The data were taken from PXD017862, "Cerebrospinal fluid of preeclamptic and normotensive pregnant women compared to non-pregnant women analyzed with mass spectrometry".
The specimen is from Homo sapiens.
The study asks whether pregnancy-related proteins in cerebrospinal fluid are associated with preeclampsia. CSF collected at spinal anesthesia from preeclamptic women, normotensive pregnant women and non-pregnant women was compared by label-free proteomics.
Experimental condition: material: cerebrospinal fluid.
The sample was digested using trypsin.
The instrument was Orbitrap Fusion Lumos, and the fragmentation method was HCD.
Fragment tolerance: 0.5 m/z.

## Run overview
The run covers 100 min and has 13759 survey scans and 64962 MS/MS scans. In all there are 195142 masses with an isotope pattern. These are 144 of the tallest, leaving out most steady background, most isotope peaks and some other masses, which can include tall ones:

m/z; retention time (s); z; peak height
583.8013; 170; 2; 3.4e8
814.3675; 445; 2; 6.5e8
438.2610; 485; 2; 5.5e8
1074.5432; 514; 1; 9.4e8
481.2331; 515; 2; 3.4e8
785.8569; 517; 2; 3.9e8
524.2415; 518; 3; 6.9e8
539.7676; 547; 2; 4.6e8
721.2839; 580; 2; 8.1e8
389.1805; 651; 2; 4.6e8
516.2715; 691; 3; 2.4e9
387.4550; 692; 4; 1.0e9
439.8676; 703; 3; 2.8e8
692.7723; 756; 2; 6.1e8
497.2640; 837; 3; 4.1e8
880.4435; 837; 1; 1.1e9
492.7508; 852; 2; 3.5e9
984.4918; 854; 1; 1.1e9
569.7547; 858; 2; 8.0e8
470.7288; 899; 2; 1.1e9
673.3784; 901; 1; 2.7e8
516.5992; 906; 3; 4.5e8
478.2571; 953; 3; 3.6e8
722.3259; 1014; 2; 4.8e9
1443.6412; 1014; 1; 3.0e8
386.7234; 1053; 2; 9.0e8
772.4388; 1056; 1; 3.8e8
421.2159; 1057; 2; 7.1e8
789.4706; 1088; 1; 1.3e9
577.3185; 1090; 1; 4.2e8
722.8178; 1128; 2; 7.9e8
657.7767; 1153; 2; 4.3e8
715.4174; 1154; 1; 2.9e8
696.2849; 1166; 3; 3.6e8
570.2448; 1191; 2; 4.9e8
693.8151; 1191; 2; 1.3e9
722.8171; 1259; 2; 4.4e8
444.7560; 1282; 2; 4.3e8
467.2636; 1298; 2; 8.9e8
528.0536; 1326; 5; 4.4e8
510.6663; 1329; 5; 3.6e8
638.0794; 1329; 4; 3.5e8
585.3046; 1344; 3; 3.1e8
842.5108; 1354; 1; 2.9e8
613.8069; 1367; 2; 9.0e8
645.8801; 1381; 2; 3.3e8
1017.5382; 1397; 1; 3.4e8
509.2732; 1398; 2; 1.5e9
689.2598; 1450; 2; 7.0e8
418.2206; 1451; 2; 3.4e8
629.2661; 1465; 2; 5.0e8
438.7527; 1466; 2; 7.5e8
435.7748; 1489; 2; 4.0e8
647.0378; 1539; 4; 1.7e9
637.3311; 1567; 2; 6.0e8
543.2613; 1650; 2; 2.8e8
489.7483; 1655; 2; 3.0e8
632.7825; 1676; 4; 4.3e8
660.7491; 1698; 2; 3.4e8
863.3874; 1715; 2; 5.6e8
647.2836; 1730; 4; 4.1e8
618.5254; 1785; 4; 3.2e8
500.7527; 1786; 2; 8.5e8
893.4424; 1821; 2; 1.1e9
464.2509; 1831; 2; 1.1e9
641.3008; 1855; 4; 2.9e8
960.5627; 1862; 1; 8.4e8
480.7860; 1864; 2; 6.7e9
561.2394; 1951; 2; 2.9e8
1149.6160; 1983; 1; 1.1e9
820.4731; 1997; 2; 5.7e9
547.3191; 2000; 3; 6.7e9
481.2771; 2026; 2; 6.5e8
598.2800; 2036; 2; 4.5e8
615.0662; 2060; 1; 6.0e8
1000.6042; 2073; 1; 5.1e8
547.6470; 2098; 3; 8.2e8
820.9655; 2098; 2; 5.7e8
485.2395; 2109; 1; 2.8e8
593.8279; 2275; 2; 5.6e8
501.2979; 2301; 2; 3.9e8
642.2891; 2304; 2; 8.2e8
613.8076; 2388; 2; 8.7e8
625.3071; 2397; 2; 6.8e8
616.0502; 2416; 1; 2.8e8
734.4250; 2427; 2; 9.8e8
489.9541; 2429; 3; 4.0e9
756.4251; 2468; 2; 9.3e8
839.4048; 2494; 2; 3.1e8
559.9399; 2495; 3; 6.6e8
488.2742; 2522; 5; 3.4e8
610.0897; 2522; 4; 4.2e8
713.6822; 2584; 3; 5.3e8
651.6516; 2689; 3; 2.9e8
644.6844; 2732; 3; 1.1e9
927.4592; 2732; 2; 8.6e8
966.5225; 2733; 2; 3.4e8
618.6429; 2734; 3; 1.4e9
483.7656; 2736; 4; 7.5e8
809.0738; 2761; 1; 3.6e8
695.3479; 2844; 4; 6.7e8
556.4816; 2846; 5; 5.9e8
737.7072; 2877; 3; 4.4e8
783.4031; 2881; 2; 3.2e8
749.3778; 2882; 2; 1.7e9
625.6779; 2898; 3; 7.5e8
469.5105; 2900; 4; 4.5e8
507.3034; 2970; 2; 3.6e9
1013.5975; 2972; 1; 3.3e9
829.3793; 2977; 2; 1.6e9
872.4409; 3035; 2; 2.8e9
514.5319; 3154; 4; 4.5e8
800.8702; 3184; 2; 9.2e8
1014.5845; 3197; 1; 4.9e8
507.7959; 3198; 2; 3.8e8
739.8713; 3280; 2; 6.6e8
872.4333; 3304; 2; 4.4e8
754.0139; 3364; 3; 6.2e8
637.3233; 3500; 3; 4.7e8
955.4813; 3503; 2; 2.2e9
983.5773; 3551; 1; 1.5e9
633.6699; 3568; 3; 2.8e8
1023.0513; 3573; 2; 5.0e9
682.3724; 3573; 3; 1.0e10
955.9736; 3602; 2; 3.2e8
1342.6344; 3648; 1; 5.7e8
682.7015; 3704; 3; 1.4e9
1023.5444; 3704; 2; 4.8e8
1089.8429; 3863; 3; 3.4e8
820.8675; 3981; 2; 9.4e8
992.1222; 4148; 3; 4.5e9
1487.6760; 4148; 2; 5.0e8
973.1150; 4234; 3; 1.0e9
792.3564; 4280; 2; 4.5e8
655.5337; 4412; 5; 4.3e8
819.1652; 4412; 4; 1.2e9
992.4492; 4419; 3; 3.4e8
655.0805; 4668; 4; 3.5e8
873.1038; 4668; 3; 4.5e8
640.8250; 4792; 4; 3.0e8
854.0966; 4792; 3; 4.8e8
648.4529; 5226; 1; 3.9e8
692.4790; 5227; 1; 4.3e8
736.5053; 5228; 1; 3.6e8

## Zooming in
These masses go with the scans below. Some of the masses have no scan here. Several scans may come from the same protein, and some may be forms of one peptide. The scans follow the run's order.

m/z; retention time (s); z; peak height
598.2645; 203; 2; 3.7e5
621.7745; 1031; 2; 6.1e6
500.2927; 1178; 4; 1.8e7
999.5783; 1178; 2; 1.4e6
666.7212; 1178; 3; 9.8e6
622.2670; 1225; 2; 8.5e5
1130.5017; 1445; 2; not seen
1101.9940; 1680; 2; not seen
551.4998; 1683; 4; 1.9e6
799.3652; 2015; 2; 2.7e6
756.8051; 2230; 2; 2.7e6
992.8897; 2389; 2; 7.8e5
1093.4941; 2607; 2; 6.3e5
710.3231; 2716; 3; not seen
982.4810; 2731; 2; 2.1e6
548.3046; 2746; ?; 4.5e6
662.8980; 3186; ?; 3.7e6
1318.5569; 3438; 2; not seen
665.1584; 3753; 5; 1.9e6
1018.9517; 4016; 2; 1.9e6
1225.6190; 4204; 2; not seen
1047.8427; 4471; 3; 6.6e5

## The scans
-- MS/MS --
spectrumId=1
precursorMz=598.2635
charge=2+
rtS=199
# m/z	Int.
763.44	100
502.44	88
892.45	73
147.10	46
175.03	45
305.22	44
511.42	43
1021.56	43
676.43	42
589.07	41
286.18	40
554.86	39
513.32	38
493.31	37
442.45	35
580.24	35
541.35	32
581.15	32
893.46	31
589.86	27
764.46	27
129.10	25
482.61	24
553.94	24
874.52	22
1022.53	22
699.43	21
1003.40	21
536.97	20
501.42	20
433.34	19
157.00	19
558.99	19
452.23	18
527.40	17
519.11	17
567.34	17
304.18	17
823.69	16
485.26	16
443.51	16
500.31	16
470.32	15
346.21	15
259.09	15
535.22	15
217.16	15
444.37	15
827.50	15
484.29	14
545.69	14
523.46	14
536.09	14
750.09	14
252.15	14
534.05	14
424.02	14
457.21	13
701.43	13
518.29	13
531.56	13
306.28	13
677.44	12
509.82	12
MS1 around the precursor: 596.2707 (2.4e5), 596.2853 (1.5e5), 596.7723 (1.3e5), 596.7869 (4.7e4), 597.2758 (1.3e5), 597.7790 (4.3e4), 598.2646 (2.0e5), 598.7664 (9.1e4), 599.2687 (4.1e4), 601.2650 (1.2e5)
Annotated peaks:
129.10 → y1-H2O
147.10 → a2 or y1
175.03 → b2
286.18 → b3-H2O
304.18 → b3
305.22 → y3
433.34 → b4
442.45 → y4
511.42 → y9 2+
513.32 → y5
554.86 → y10 2+
589.07 → prec-H2O 2+
676.43 → y6
677.44 → y6 13C
763.44 → y7
764.46 → y7 13C
892.45 → y8
893.46 → y8 13C
1021.56 → y9
1022.53 → y9 13C
Plausible peptides: {"SSQ[Deamidated]ESYAHGTK": "99%"}

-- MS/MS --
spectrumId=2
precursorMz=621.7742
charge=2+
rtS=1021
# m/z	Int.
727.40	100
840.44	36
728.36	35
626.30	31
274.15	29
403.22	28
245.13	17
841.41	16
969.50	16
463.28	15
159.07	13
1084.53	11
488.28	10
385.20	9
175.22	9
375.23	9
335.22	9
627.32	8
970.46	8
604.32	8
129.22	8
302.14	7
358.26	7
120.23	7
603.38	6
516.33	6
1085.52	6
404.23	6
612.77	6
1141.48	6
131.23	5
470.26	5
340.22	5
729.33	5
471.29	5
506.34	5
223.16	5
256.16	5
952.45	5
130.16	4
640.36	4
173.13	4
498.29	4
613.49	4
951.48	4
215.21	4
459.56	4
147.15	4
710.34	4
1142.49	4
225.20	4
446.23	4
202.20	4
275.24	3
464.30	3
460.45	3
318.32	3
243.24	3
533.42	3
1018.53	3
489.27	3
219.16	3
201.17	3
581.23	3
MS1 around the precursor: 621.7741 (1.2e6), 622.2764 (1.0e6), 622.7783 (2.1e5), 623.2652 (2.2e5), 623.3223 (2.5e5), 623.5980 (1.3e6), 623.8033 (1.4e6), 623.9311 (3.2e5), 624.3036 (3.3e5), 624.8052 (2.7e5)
Annotated peaks:
131.23 → a2
159.07 → b2
175.22 → y1
256.16 → b3-H2O
274.15 → b3
335.22 → y2
375.23 → a4
385.20 → b4-H2O
403.22 → b4
404.23 → b4 13C
446.23 → y3-NH3
463.28 → y3
464.30 → y3 13C
488.28 → a5
498.29 → b5-H2O
516.33 → b5
626.30 → y4
627.32 → y4 13C
710.34 → y5-NH3
727.40 → y5
728.36 → y5 13C
840.44 → y6
841.41 → y6 13C
951.48 → y7-H2O
952.45 → y7-NH3
969.50 → y7
970.46 → y7 13C
1084.53 → y8
1085.52 → y8 13C
1141.48 → y9
1142.49 → y9 13C
Plausible peptides: {"TGDEITYQC[Carbamidomethyl]R": "99%"}

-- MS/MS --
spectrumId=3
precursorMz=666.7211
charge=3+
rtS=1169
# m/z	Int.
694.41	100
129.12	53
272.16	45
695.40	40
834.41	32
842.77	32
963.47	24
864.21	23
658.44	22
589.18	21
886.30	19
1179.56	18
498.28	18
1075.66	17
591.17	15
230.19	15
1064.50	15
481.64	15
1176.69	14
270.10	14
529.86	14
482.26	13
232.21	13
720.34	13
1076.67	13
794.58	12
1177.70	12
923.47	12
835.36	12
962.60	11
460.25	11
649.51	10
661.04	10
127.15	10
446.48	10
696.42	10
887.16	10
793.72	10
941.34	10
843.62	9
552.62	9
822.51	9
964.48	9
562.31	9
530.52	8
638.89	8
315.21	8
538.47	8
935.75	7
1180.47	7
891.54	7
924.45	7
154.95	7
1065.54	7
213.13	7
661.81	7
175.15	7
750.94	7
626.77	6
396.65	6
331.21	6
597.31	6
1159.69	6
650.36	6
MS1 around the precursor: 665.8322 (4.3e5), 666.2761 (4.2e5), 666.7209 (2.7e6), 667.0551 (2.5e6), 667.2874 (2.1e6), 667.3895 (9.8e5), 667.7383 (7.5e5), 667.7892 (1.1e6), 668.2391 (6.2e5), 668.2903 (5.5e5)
Annotated peaks:
175.15 → y1
272.16 → y2
315.21 → b3
396.65 → b8 2+
446.48 → b9 2+
481.64 → b10 2+
498.28 → y4
538.47 → b11 2+
562.31 → y16 3+
589.18 → b12 2+
591.17 → y17 3+
597.31 → y5
661.04 → prec-H2O 3+
694.41 → y6
695.40 → y6 13C
750.94 → b15 2+
822.51 → y7
842.77 → y16 2+
864.21 → b17 2+
886.30 → y17 2+
891.54 → b9
923.47 → y8
924.45 → y8 13C
935.75 → y18 2+
962.60 → b10
1075.66 → b11
1076.67 → b11 13C
1159.69 → b12-NH3
1176.69 → b12
1177.70 → b12 13C
Plausible peptides: {"KVSPHSGVVALTKPVPEPR": "99%"}

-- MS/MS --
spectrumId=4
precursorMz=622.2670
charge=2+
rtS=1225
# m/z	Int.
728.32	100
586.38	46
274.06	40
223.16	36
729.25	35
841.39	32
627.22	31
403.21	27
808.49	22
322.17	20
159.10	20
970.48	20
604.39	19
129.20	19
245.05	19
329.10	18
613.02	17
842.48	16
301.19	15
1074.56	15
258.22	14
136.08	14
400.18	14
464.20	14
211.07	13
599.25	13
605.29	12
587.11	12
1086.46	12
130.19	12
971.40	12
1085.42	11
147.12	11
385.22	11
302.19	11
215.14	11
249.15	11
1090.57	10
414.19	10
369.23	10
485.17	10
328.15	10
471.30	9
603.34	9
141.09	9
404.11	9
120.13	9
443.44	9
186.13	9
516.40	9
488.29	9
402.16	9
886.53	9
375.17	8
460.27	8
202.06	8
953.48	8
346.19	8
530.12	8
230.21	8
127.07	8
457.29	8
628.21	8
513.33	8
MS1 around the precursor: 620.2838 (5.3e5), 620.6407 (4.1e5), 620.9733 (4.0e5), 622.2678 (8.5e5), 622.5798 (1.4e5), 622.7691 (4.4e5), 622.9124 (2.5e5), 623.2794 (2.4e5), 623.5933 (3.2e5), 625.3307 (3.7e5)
Relative to scan 2, this peptide measures about 0.99 Da heavier. The peaks in common include scan 2's b2, b3 and b4.
Annotated peaks:
136.08 → imm. Y
141.09 → b2-H2O
159.10 → b2
274.06 → b3
375.17 → a4
385.22 → b4-H2O
403.21 → b4
404.11 → b4 13C
464.20 → y3
488.29 → a5
599.25 → b6-H2O
627.22 → y4
628.21 → y4 13C
728.32 → y5
729.25 → y5 13C
841.39 → y6
842.48 → y6 13C
953.48 → y7-NH3
970.48 → y7
971.40 → y7 13C
1085.42 → y8
Plausible peptides: {"TGDEITYQ[Deamidated]C[Carbamidomethyl]R": "90%"}

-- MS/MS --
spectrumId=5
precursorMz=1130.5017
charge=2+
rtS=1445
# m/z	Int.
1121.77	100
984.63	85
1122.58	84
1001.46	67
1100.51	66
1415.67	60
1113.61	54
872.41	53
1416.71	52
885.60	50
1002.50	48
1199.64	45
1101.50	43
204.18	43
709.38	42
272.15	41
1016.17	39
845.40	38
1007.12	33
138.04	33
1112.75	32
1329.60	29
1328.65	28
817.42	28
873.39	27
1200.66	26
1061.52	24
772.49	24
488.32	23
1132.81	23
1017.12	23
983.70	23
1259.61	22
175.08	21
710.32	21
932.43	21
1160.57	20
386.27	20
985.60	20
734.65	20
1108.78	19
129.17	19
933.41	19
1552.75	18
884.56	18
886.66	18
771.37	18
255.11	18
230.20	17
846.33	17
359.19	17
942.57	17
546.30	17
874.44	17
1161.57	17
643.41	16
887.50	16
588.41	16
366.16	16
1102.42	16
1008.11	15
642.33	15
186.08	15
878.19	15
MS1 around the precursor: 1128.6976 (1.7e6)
Annotated peaks:
175.08 → y1
230.20 → b2
255.11 → y2-NH3
272.15 → y2
359.19 → b3
386.27 → y3
488.32 → b4
546.30 → y4
709.38 → y5
710.32 → y5 13C
817.42 → a7
845.40 → b7
846.33 → b7 13C
872.41 → y6
873.39 → y6 13C
932.43 → b8
942.57 → y15-H2O 2+
1001.46 → y7
1002.50 → y7 13C
1016.17 → y16 2+
1061.52 → b9
1100.51 → y8
1101.50 → y8 13C
1121.77 → prec-H2O 2+
1160.57 → b10
1161.57 → b10 13C
1199.64 → y9
1200.66 → y9 13C
1259.61 → b11
1328.65 → y10
1329.60 → y10 13C
1415.67 → y11
1416.71 → y11 13C
1552.75 → y12
Plausible peptides: {"TKEEYGHSEVVEYYC[Carbamidomethyl]NPR": "99%"}

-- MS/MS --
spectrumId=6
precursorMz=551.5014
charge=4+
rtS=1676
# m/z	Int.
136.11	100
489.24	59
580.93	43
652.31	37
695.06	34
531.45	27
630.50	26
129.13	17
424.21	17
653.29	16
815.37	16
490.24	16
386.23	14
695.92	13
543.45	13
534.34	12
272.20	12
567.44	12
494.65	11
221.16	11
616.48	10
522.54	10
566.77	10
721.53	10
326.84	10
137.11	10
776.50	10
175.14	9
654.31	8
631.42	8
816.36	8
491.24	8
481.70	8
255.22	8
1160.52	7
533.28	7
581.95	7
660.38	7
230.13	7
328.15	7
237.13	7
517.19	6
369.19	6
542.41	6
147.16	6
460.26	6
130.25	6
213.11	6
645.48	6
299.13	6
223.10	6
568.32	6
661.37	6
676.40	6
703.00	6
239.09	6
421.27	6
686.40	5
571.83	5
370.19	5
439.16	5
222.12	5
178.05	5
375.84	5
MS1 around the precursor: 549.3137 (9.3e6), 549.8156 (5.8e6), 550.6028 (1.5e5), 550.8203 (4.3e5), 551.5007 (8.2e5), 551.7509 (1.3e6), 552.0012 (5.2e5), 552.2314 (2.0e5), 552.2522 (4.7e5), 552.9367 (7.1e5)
Against scan 5, the neutral mass is about 57.01 Da lighter. Shared peaks include that scan's b2, b10, y1, y2 and y3. Moved by the same mass: that scan's y4 to 489.24, y5 to 652.31, y6 to 815.37.
Annotated peaks:
136.11 → imm. Y
175.14 → y1
213.11 → b2-NH3
230.13 → b2
255.22 → y2-NH3
272.20 → y2
326.84 → y5 2+
369.19 → y3-NH3
386.23 → y3
460.26 → a4
489.24 → y4
490.24 → y4 13C
522.54 → y8 2+ or b9-H2O 2+
531.45 → b9 2+
580.93 → b10 2+
630.50 → b11 2+
652.31 → y5
653.29 → y5 13C
695.06 → b12 2+
776.50 → b13 2+
815.37 → y6
816.36 → y6 13C
1160.52 → b10
Plausible peptides: {"TKEEYGHSEVVEYYCNPR": "99%"}

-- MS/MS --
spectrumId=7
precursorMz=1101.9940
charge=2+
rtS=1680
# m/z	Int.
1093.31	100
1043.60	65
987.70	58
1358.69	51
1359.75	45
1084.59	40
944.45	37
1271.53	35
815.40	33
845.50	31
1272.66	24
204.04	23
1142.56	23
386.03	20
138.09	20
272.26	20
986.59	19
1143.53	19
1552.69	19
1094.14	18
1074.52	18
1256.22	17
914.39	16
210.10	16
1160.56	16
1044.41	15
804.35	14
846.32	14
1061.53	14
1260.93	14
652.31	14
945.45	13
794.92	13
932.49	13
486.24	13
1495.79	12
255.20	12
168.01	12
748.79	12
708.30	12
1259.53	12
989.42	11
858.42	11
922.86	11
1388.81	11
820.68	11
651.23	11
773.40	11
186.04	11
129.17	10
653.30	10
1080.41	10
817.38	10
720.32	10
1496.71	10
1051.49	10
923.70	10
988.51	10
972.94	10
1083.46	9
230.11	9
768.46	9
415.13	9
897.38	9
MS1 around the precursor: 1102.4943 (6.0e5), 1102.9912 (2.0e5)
The same neutral mass as scan 6, at another charge and at about the same time. Recurring here: that scan's b2, b10, y2, y5 and y6.
Annotated peaks:
230.11 → b2
255.20 → y2-NH3
272.26 → y2
651.23 → b5
652.31 → y5
708.30 → b6
815.40 → y6
817.38 → a7
845.50 → b7
846.32 → b7 13C
914.39 → b8-H2O
922.86 → y15 2+
932.49 → b8
944.45 → y7
945.45 → y7 13C
987.70 → y16 2+
1043.60 → y8
1044.41 → y8 13C
1051.49 → y17 2+
1061.53 → b9
1093.31 → prec-H2O 2+
1142.56 → y9
1160.56 → b10
1259.53 → b11
1271.53 → y10
1272.66 → y10 13C
1358.69 → y11
1359.75 → y11 13C
1388.81 → b12
1495.79 → y12
1496.71 → y12 13C
1552.69 → y13
Plausible peptides: {"TKEEYGHSEVVEYYCNPR": "99%"}

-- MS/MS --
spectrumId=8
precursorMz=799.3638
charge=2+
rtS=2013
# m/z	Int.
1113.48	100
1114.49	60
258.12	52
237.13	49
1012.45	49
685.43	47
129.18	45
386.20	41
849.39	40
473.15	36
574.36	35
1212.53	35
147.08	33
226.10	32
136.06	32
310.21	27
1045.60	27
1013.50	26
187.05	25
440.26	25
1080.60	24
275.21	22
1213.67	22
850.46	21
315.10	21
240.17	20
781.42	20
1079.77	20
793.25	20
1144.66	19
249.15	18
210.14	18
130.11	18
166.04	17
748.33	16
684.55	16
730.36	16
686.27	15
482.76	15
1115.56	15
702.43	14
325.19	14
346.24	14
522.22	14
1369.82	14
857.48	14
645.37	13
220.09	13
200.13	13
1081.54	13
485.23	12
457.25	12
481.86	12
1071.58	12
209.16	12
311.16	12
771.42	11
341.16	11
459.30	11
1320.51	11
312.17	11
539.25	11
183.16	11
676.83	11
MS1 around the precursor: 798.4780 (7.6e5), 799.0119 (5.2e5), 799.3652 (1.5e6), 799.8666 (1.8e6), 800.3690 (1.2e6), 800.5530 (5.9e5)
Annotated peaks:
129.18 → b2 or y1-H2O
136.06 → imm. Y
147.08 → y1
240.17 → b3-H2O
258.12 → b3
310.21 → y2
386.20 → b4
457.25 → a5
473.15 → y3
485.23 → b5
574.36 → y4
645.37 → y5
730.36 → y6-H2O
748.33 → y6
849.39 → y7
1012.45 → y8
1013.50 → y8 13C
1113.48 → y9
1114.49 → y9 13C
1212.53 → y10
1213.67 → y10 13C
Plausible peptides: {"AGEQVTYTCATYYK": "99%"}

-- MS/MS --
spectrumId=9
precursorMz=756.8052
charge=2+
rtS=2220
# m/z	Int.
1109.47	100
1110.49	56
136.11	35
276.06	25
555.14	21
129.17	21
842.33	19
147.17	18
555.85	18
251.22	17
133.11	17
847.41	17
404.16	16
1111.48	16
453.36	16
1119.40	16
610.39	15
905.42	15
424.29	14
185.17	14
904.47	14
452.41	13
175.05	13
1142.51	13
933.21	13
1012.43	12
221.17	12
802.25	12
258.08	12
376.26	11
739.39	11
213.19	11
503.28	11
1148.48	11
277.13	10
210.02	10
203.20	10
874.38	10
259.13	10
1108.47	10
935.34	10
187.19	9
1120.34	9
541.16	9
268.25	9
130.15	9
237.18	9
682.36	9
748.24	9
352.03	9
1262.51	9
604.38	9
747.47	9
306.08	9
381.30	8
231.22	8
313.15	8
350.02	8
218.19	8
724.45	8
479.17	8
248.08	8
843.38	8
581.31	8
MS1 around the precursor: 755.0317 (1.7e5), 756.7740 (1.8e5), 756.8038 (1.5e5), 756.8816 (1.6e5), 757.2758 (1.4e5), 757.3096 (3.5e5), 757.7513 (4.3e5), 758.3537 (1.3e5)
Annotated peaks:
175.05 → y1
248.08 → a2
258.08 → b2-H2O
276.06 → b2
404.16 → b3
541.16 → b5-NH3
682.36 → y5
842.33 → y6
843.38 → y6 13C
1012.43 → y8
1109.47 → y9
1110.49 → y9 13C
Plausible peptides: {"DC[Carbamidomethyl]QPGLC[Carbamidomethyl]C[Carbamidomethyl]AFQ[Deamidated]R": "95%"}

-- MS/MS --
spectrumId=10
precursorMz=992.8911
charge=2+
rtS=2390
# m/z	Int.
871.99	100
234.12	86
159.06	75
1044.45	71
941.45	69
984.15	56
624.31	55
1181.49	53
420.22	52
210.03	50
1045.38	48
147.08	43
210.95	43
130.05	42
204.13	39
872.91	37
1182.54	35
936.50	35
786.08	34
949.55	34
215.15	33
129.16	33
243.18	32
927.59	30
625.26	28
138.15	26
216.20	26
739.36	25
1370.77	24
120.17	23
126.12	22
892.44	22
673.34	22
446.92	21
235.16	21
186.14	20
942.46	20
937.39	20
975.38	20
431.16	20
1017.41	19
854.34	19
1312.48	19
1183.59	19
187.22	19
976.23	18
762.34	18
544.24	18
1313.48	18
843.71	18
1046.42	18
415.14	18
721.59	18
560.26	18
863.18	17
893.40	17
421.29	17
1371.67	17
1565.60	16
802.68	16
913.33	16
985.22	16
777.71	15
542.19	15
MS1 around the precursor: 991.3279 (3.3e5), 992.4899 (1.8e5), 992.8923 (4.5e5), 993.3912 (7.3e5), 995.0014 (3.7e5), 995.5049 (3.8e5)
Annotated peaks:
120.17 → imm. F
129.16 → y1-H2O
147.08 → y1
159.06 → imm. W
215.15 → a2
234.12 → y2
243.18 → b2
415.14 → b4
420.22 → y3
421.29 → y3 13C
544.24 → b5
624.31 → y5
625.26 → y5 13C
673.34 → b6
721.59 → y12 2+
739.36 → y6
786.08 → y13 2+
854.34 → y7
871.99 → y15 2+
936.50 → y16 2+
941.45 → y8
942.46 → y8 13C
984.15 → prec-H2O 2+
1044.45 → y9
1045.38 → y9 13C
1181.49 → y10
1182.54 → y10 13C
1312.48 → y11
1313.48 → y11 13C
1565.60 → b14
Plausible peptides: {"IEGDEEMHCSDDGFWSK": "99%"}

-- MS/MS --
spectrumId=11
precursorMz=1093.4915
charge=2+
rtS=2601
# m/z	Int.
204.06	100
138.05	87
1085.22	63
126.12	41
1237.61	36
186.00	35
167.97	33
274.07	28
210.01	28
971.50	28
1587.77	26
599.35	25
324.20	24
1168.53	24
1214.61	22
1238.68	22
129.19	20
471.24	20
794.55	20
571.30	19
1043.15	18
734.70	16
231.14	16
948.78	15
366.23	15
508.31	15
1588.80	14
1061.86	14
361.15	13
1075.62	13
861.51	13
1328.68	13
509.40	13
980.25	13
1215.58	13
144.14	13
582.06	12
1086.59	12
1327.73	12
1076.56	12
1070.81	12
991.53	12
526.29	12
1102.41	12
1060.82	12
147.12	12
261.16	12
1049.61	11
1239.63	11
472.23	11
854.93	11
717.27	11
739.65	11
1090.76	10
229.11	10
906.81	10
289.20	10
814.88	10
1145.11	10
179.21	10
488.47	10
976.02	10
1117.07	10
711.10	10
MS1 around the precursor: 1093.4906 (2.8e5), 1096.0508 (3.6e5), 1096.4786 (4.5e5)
Annotated peaks:
261.16 → a2
289.20 → b2
571.30 → a4
599.35 → b4
794.55 → y13 2+
971.50 → y8
1214.61 → y10
1327.73 → y11
1587.77 → y13
1588.80 → y13 13C
Plausible peptides: {"KC[Carbamidomethyl]YFPYLENGYNQNYGR": "90%"}

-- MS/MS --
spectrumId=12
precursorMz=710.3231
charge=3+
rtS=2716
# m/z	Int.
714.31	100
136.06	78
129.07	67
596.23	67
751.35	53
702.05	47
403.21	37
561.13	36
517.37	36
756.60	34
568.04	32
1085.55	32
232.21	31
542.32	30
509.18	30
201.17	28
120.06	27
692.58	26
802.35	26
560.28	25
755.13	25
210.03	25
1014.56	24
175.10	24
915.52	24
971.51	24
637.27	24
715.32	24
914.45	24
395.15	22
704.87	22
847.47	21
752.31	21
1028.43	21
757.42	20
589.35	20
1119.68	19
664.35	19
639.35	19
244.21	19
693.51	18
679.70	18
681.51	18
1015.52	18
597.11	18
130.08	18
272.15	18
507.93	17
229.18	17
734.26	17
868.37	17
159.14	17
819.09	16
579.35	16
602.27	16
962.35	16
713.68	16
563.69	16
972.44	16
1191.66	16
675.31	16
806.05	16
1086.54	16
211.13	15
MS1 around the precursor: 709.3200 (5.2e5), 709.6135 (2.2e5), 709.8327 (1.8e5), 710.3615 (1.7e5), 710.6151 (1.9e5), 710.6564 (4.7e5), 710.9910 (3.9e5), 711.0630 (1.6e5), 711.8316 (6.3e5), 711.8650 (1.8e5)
Annotated peaks:
120.06 → imm. F
136.06 → imm. Y
175.10 → y1
232.21 → y2 or b2
395.15 → b3 or y3
509.18 → y4
542.32 → b4
637.27 → y5
639.35 → b5
664.35 → y11 2+
751.35 → y6
752.31 → y6 13C
802.35 → b6
868.37 → y14 2+ or b14 2+
914.45 → y7
915.52 → b7
971.51 → y8
972.44 → y8 13C
1085.55 → y9
1086.54 → y9 13C
Plausible peptides: {"KCYFPYLENGYNQNYGR": "99%"}

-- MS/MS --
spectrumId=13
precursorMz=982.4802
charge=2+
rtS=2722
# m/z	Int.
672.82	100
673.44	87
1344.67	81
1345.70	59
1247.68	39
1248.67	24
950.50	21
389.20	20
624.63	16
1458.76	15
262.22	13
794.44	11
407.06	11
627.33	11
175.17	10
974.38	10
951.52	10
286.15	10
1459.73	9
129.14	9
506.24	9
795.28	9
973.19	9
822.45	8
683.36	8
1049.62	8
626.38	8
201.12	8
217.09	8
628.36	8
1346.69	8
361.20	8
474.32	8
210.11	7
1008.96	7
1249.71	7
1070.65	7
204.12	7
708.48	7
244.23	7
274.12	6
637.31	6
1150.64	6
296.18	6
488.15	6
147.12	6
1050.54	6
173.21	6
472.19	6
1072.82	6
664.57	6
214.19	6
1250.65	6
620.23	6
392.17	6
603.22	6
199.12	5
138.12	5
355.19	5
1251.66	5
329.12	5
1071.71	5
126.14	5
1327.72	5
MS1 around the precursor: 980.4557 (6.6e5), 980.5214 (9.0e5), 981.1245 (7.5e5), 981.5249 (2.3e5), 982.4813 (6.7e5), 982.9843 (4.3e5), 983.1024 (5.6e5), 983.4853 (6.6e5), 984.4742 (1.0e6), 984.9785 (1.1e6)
Annotated peaks:
175.17 → y1
199.12 → b2-H2O
217.09 → b2
244.23 → y2-H2O
262.22 → y2
286.15 → b3-H2O
361.20 → y3
389.20 → b4-H2O
407.06 → b4
474.32 → y4
488.15 → b5-H2O
506.24 → b5
603.22 → b6-NH3
620.23 → b6
624.63 → y11 2+
637.31 → y5
672.82 → y12 2+
708.48 → y6
822.45 → y7
950.50 → y8
951.52 → y8 13C
1049.62 → y9
1050.54 → y9 13C
1150.64 → y10
1247.68 → y11
1248.67 → y11 13C
1344.67 → y12
1345.70 → y12 13C
1458.76 → y13
1459.73 → y13 13C
Plausible peptides: {"DTSCVNPPTVQNAYIVSR": "99%"}

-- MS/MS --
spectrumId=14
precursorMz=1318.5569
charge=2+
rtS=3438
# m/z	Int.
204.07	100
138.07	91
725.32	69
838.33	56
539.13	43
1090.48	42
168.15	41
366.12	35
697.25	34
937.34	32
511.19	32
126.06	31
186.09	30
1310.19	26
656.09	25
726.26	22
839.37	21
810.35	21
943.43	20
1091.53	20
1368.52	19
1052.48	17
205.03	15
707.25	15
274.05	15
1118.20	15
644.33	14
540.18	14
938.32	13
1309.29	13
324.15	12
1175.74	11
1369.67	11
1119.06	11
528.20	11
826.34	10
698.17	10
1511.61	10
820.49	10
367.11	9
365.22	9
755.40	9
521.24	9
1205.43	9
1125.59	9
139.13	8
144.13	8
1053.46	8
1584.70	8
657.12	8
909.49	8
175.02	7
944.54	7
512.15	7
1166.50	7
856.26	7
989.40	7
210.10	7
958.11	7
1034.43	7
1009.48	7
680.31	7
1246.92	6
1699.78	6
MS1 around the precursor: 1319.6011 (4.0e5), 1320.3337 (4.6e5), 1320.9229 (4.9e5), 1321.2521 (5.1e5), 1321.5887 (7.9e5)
Annotated peaks:
144.13 → a2
175.02 → y1
365.22 → y3
511.19 → a5 or y4-NH3
521.24 → b5-H2O
528.20 → y4
539.13 → b5
540.18 → b5 13C
697.25 → a6
707.25 → b6-H2O
725.32 → b6
726.26 → b6 13C
755.40 → y6
810.35 → a7
826.34 → y7
838.33 → b7
839.37 → b7 13C
909.49 → a8
937.34 → b8
938.32 → b8 13C
989.40 → y8
1034.43 → b9-H2O
1052.48 → b9
1053.46 → b9 13C
1090.48 → y9
1091.53 → y9 13C
1118.20 → y18 2+
1125.59 → a10
1166.50 → y19-H2O 2+
1175.74 → y19 2+
1205.43 → y10
1309.29 → prec-H2O 2+
1368.52 → y11
1369.67 → y11 13C
1584.70 → y13
1699.78 → y14
Plausible peptides: {"GNDDHWIVDTDYDTYAVQYSCR": "99%"}

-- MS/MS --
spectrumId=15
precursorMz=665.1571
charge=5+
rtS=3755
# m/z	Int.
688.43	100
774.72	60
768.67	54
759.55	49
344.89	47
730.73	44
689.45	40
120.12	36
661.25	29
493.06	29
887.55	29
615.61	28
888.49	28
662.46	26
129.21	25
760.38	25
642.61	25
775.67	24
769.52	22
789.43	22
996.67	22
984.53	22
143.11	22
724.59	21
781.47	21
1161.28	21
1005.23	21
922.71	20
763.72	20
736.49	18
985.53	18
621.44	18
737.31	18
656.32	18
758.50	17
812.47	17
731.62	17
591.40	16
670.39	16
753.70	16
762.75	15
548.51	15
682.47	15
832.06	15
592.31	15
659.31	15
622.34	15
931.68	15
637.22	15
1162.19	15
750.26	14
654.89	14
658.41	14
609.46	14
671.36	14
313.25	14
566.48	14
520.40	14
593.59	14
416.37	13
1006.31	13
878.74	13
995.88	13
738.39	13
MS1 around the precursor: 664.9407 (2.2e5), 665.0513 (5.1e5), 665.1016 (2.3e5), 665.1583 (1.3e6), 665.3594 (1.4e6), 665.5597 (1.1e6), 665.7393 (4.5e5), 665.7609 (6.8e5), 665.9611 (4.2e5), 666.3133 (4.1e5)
Annotated peaks:
120.12 → imm. F
344.89 → y6 2+
493.06 → b8 2+
520.40 → y4
591.40 → y5
670.39 → y6-H2O or b16 3+
688.43 → y6
689.45 → y6 13C
759.55 → y7
760.38 → y7 13C
887.55 → y8
922.71 → b15-H2O 2+
931.68 → b15 2+
984.53 → b8
1005.23 → b16 2+
1161.28 → b19 2+
Plausible peptides: {"EC[Carbamidomethyl]SKLPLRITYYHLSFPTNIQAPAVVFR isolated at M+1": "15%", "EC[Carbamidomethyl]SKLPLR[Deamidated]ITYYHLSFPTNIQAPAVVFR": "10%", "EC[Carbamidomethyl]SKLPLRITYYHLSFPTNIQ[Deamidated]APAVVFR": "5%"}

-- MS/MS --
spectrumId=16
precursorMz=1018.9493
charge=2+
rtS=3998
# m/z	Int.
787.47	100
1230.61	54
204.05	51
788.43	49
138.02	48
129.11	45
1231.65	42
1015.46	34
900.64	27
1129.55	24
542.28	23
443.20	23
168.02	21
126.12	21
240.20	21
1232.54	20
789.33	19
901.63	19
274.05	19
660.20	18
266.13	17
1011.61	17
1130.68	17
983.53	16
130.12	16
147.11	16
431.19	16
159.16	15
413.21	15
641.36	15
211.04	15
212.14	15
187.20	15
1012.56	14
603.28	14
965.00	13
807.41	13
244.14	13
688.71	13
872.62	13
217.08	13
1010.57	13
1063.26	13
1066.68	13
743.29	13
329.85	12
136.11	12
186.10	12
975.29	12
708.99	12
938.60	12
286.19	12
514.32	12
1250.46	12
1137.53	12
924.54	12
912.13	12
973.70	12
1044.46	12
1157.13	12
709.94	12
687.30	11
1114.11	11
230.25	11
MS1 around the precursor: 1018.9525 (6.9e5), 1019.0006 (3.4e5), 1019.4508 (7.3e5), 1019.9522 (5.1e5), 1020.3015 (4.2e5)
Annotated peaks:
129.11 → y1-H2O
147.11 → y1
159.16 → imm. W
431.19 → b4-H2O
603.28 → b6-H2O
708.99 → y12 2+
787.47 → y7
788.43 → y7 13C
807.41 → b7
900.64 → y8
901.63 → y8 13C
1015.46 → y9
1129.55 → y10
1130.68 → y10 13C
1137.53 → b10
1230.61 → y11
1231.65 → y11 13C
1250.46 → b11
Plausible peptides: {"ECDTDGWTNDIPICEVVK": "90%"}

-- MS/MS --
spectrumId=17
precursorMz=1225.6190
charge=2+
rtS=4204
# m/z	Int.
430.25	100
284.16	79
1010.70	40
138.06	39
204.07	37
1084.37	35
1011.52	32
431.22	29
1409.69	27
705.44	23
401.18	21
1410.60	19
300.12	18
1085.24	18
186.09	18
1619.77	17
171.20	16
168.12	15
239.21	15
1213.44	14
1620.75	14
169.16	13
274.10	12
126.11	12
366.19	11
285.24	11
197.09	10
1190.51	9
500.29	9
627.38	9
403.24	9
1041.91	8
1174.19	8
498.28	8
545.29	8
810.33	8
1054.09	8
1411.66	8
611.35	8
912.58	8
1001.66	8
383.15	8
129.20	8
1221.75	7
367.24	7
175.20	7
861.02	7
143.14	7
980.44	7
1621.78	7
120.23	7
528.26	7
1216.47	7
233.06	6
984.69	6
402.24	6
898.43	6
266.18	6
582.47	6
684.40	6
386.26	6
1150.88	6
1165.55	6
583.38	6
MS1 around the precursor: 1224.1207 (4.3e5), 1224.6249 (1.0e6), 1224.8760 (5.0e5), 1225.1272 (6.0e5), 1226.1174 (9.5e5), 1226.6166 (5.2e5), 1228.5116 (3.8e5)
Annotated peaks:
120.23 → imm. F
143.14 → a2
171.20 → b2
175.20 → y1
266.18 → b3-H2O
284.16 → b3
403.24 → a4
430.25 → y4
431.22 → b4
500.29 → a5
545.29 → y5
627.38 → b6
705.44 → y13 2+
810.33 → y15 2+
861.02 → y16 2+
898.43 → y8
912.58 → y17 2+
1010.70 → y19 2+
1084.37 → y10
1085.24 → y10 13C
1213.44 → y11
1409.69 → y13
1410.60 → y13 13C
1619.77 → y15
1620.75 → y15 13C
Plausible peptides: {"GLLFPVCTPLPVEGELCHDPASR": "99%"}

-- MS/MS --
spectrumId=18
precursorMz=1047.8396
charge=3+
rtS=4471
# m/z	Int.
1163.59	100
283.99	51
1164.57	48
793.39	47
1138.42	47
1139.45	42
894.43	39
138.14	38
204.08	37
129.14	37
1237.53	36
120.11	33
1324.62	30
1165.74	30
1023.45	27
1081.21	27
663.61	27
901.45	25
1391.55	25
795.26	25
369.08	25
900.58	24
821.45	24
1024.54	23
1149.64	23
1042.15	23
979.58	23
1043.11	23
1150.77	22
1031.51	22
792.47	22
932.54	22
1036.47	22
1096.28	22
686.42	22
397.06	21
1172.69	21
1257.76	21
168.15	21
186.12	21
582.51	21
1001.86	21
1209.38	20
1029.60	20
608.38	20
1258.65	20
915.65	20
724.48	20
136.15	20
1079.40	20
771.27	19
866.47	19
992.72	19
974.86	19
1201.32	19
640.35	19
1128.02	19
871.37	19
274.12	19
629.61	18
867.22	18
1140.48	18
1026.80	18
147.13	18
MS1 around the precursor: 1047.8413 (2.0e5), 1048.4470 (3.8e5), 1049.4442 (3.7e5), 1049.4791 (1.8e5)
Annotated peaks:
120.11 → imm. F
129.14 → y1-H2O
147.13 → y1
608.38 → y6
640.35 → b6
686.42 → b12 2+
771.27 → b14 2+
793.39 → y8
894.43 → y9
900.58 → b16-H2O 2+ or b8
1023.45 → y10
1029.60 → b9
1042.15 → prec-H2O 3+
1138.42 → y11
1139.45 → y11 13C
1237.53 → y12
1324.62 → y13
Plausible peptides: {"KDPEGLFLQ[Deamidated]DNIVAEFSVDETGQMSATAK": "65%", "KDPEGLFLQDNIVAEFSVDETGQMSATAK isolated at M+1": "15%", "KDPEGLFLQDN[Deamidated]IVAEFSVDETGQMSATAK": "15%"}

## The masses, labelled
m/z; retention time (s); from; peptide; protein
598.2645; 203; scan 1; SSQ[Deamidated]ESYAHGTK; CFH
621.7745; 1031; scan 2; TGDEITYQC[Carbamidomethyl]R; CFH
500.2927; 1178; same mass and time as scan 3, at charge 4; KVSPHSGVVALTKPVPEPR; FBLN1
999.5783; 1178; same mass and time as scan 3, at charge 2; KVSPHSGVVALTKPVPEPR; FBLN1
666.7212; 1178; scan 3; KVSPHSGVVALTKPVPEPR; FBLN1
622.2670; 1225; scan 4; TGDEITYQ[Deamidated]C[Carbamidomethyl]R; CFH
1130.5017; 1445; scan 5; TKEEYGHSEVVEYYC[Carbamidomethyl]NPR; CFH
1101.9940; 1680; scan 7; TKEEYGHSEVVEYYCNPR; CFH
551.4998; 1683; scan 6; TKEEYGHSEVVEYYCNPR; CFH
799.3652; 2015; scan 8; AGEQVTYTCATYYK; CFH
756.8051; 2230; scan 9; DC[Carbamidomethyl]QPGLC[Carbamidomethyl]C[Carbamidomethyl]AFQ[Deamidated]R; DKK3
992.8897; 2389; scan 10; IEGDEEMHCSDDGFWSK; CFH
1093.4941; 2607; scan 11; KC[Carbamidomethyl]YFPYLENGYNQNYGR; CFH (or a close relative)
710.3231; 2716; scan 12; KCYFPYLENGYNQNYGR; CFH (or a close relative)
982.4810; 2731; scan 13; DTSCVNPPTVQNAYIVSR; CFH
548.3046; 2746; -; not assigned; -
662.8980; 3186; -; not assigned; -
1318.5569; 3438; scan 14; GNDDHWIVDTDYDTYAVQYSCR; RBP4
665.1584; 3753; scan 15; EC[Carbamidomethyl]SKLPLRITYYHLSFPTNIQAPAVVFR isolated at M+1 (only a guess); FBLN1, if the peptide is right
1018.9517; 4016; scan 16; ECDTDGWTNDIPICEVVK; CFH
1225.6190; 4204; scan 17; GLLFPVCTPLPVEGELCHDPASR; DKK3
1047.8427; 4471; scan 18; KDPEGLFLQ[Deamidated]DNIVAEFSVDETGQMSATAK (modification uncertain); RBP4

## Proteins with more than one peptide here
- Scans 1, 2, 4, 5, 6, 7, 8, 10, 11, 12, 13 and 16: 8 peptides of Complement factor H (CFH, P08603). These scans cover residues 128-145, 184-200, 286-295, 388-404, 645-662, 886-896, 1010-1023 and 1045-1062 of its 1231 residues. 1 of the peptides could also come from a close relative.
- Scans 9 and 17: 2 peptides of Dickkopf-related protein 3 (DKK3, Q9UBP4). These scans cover residues 213-247 of its 350 residues.
- Scans 14 and 18: 2 peptides of Retinol-binding protein 4 (RBP4, P02753). These scans cover residues 48-76 and 118-139 of its 201 residues.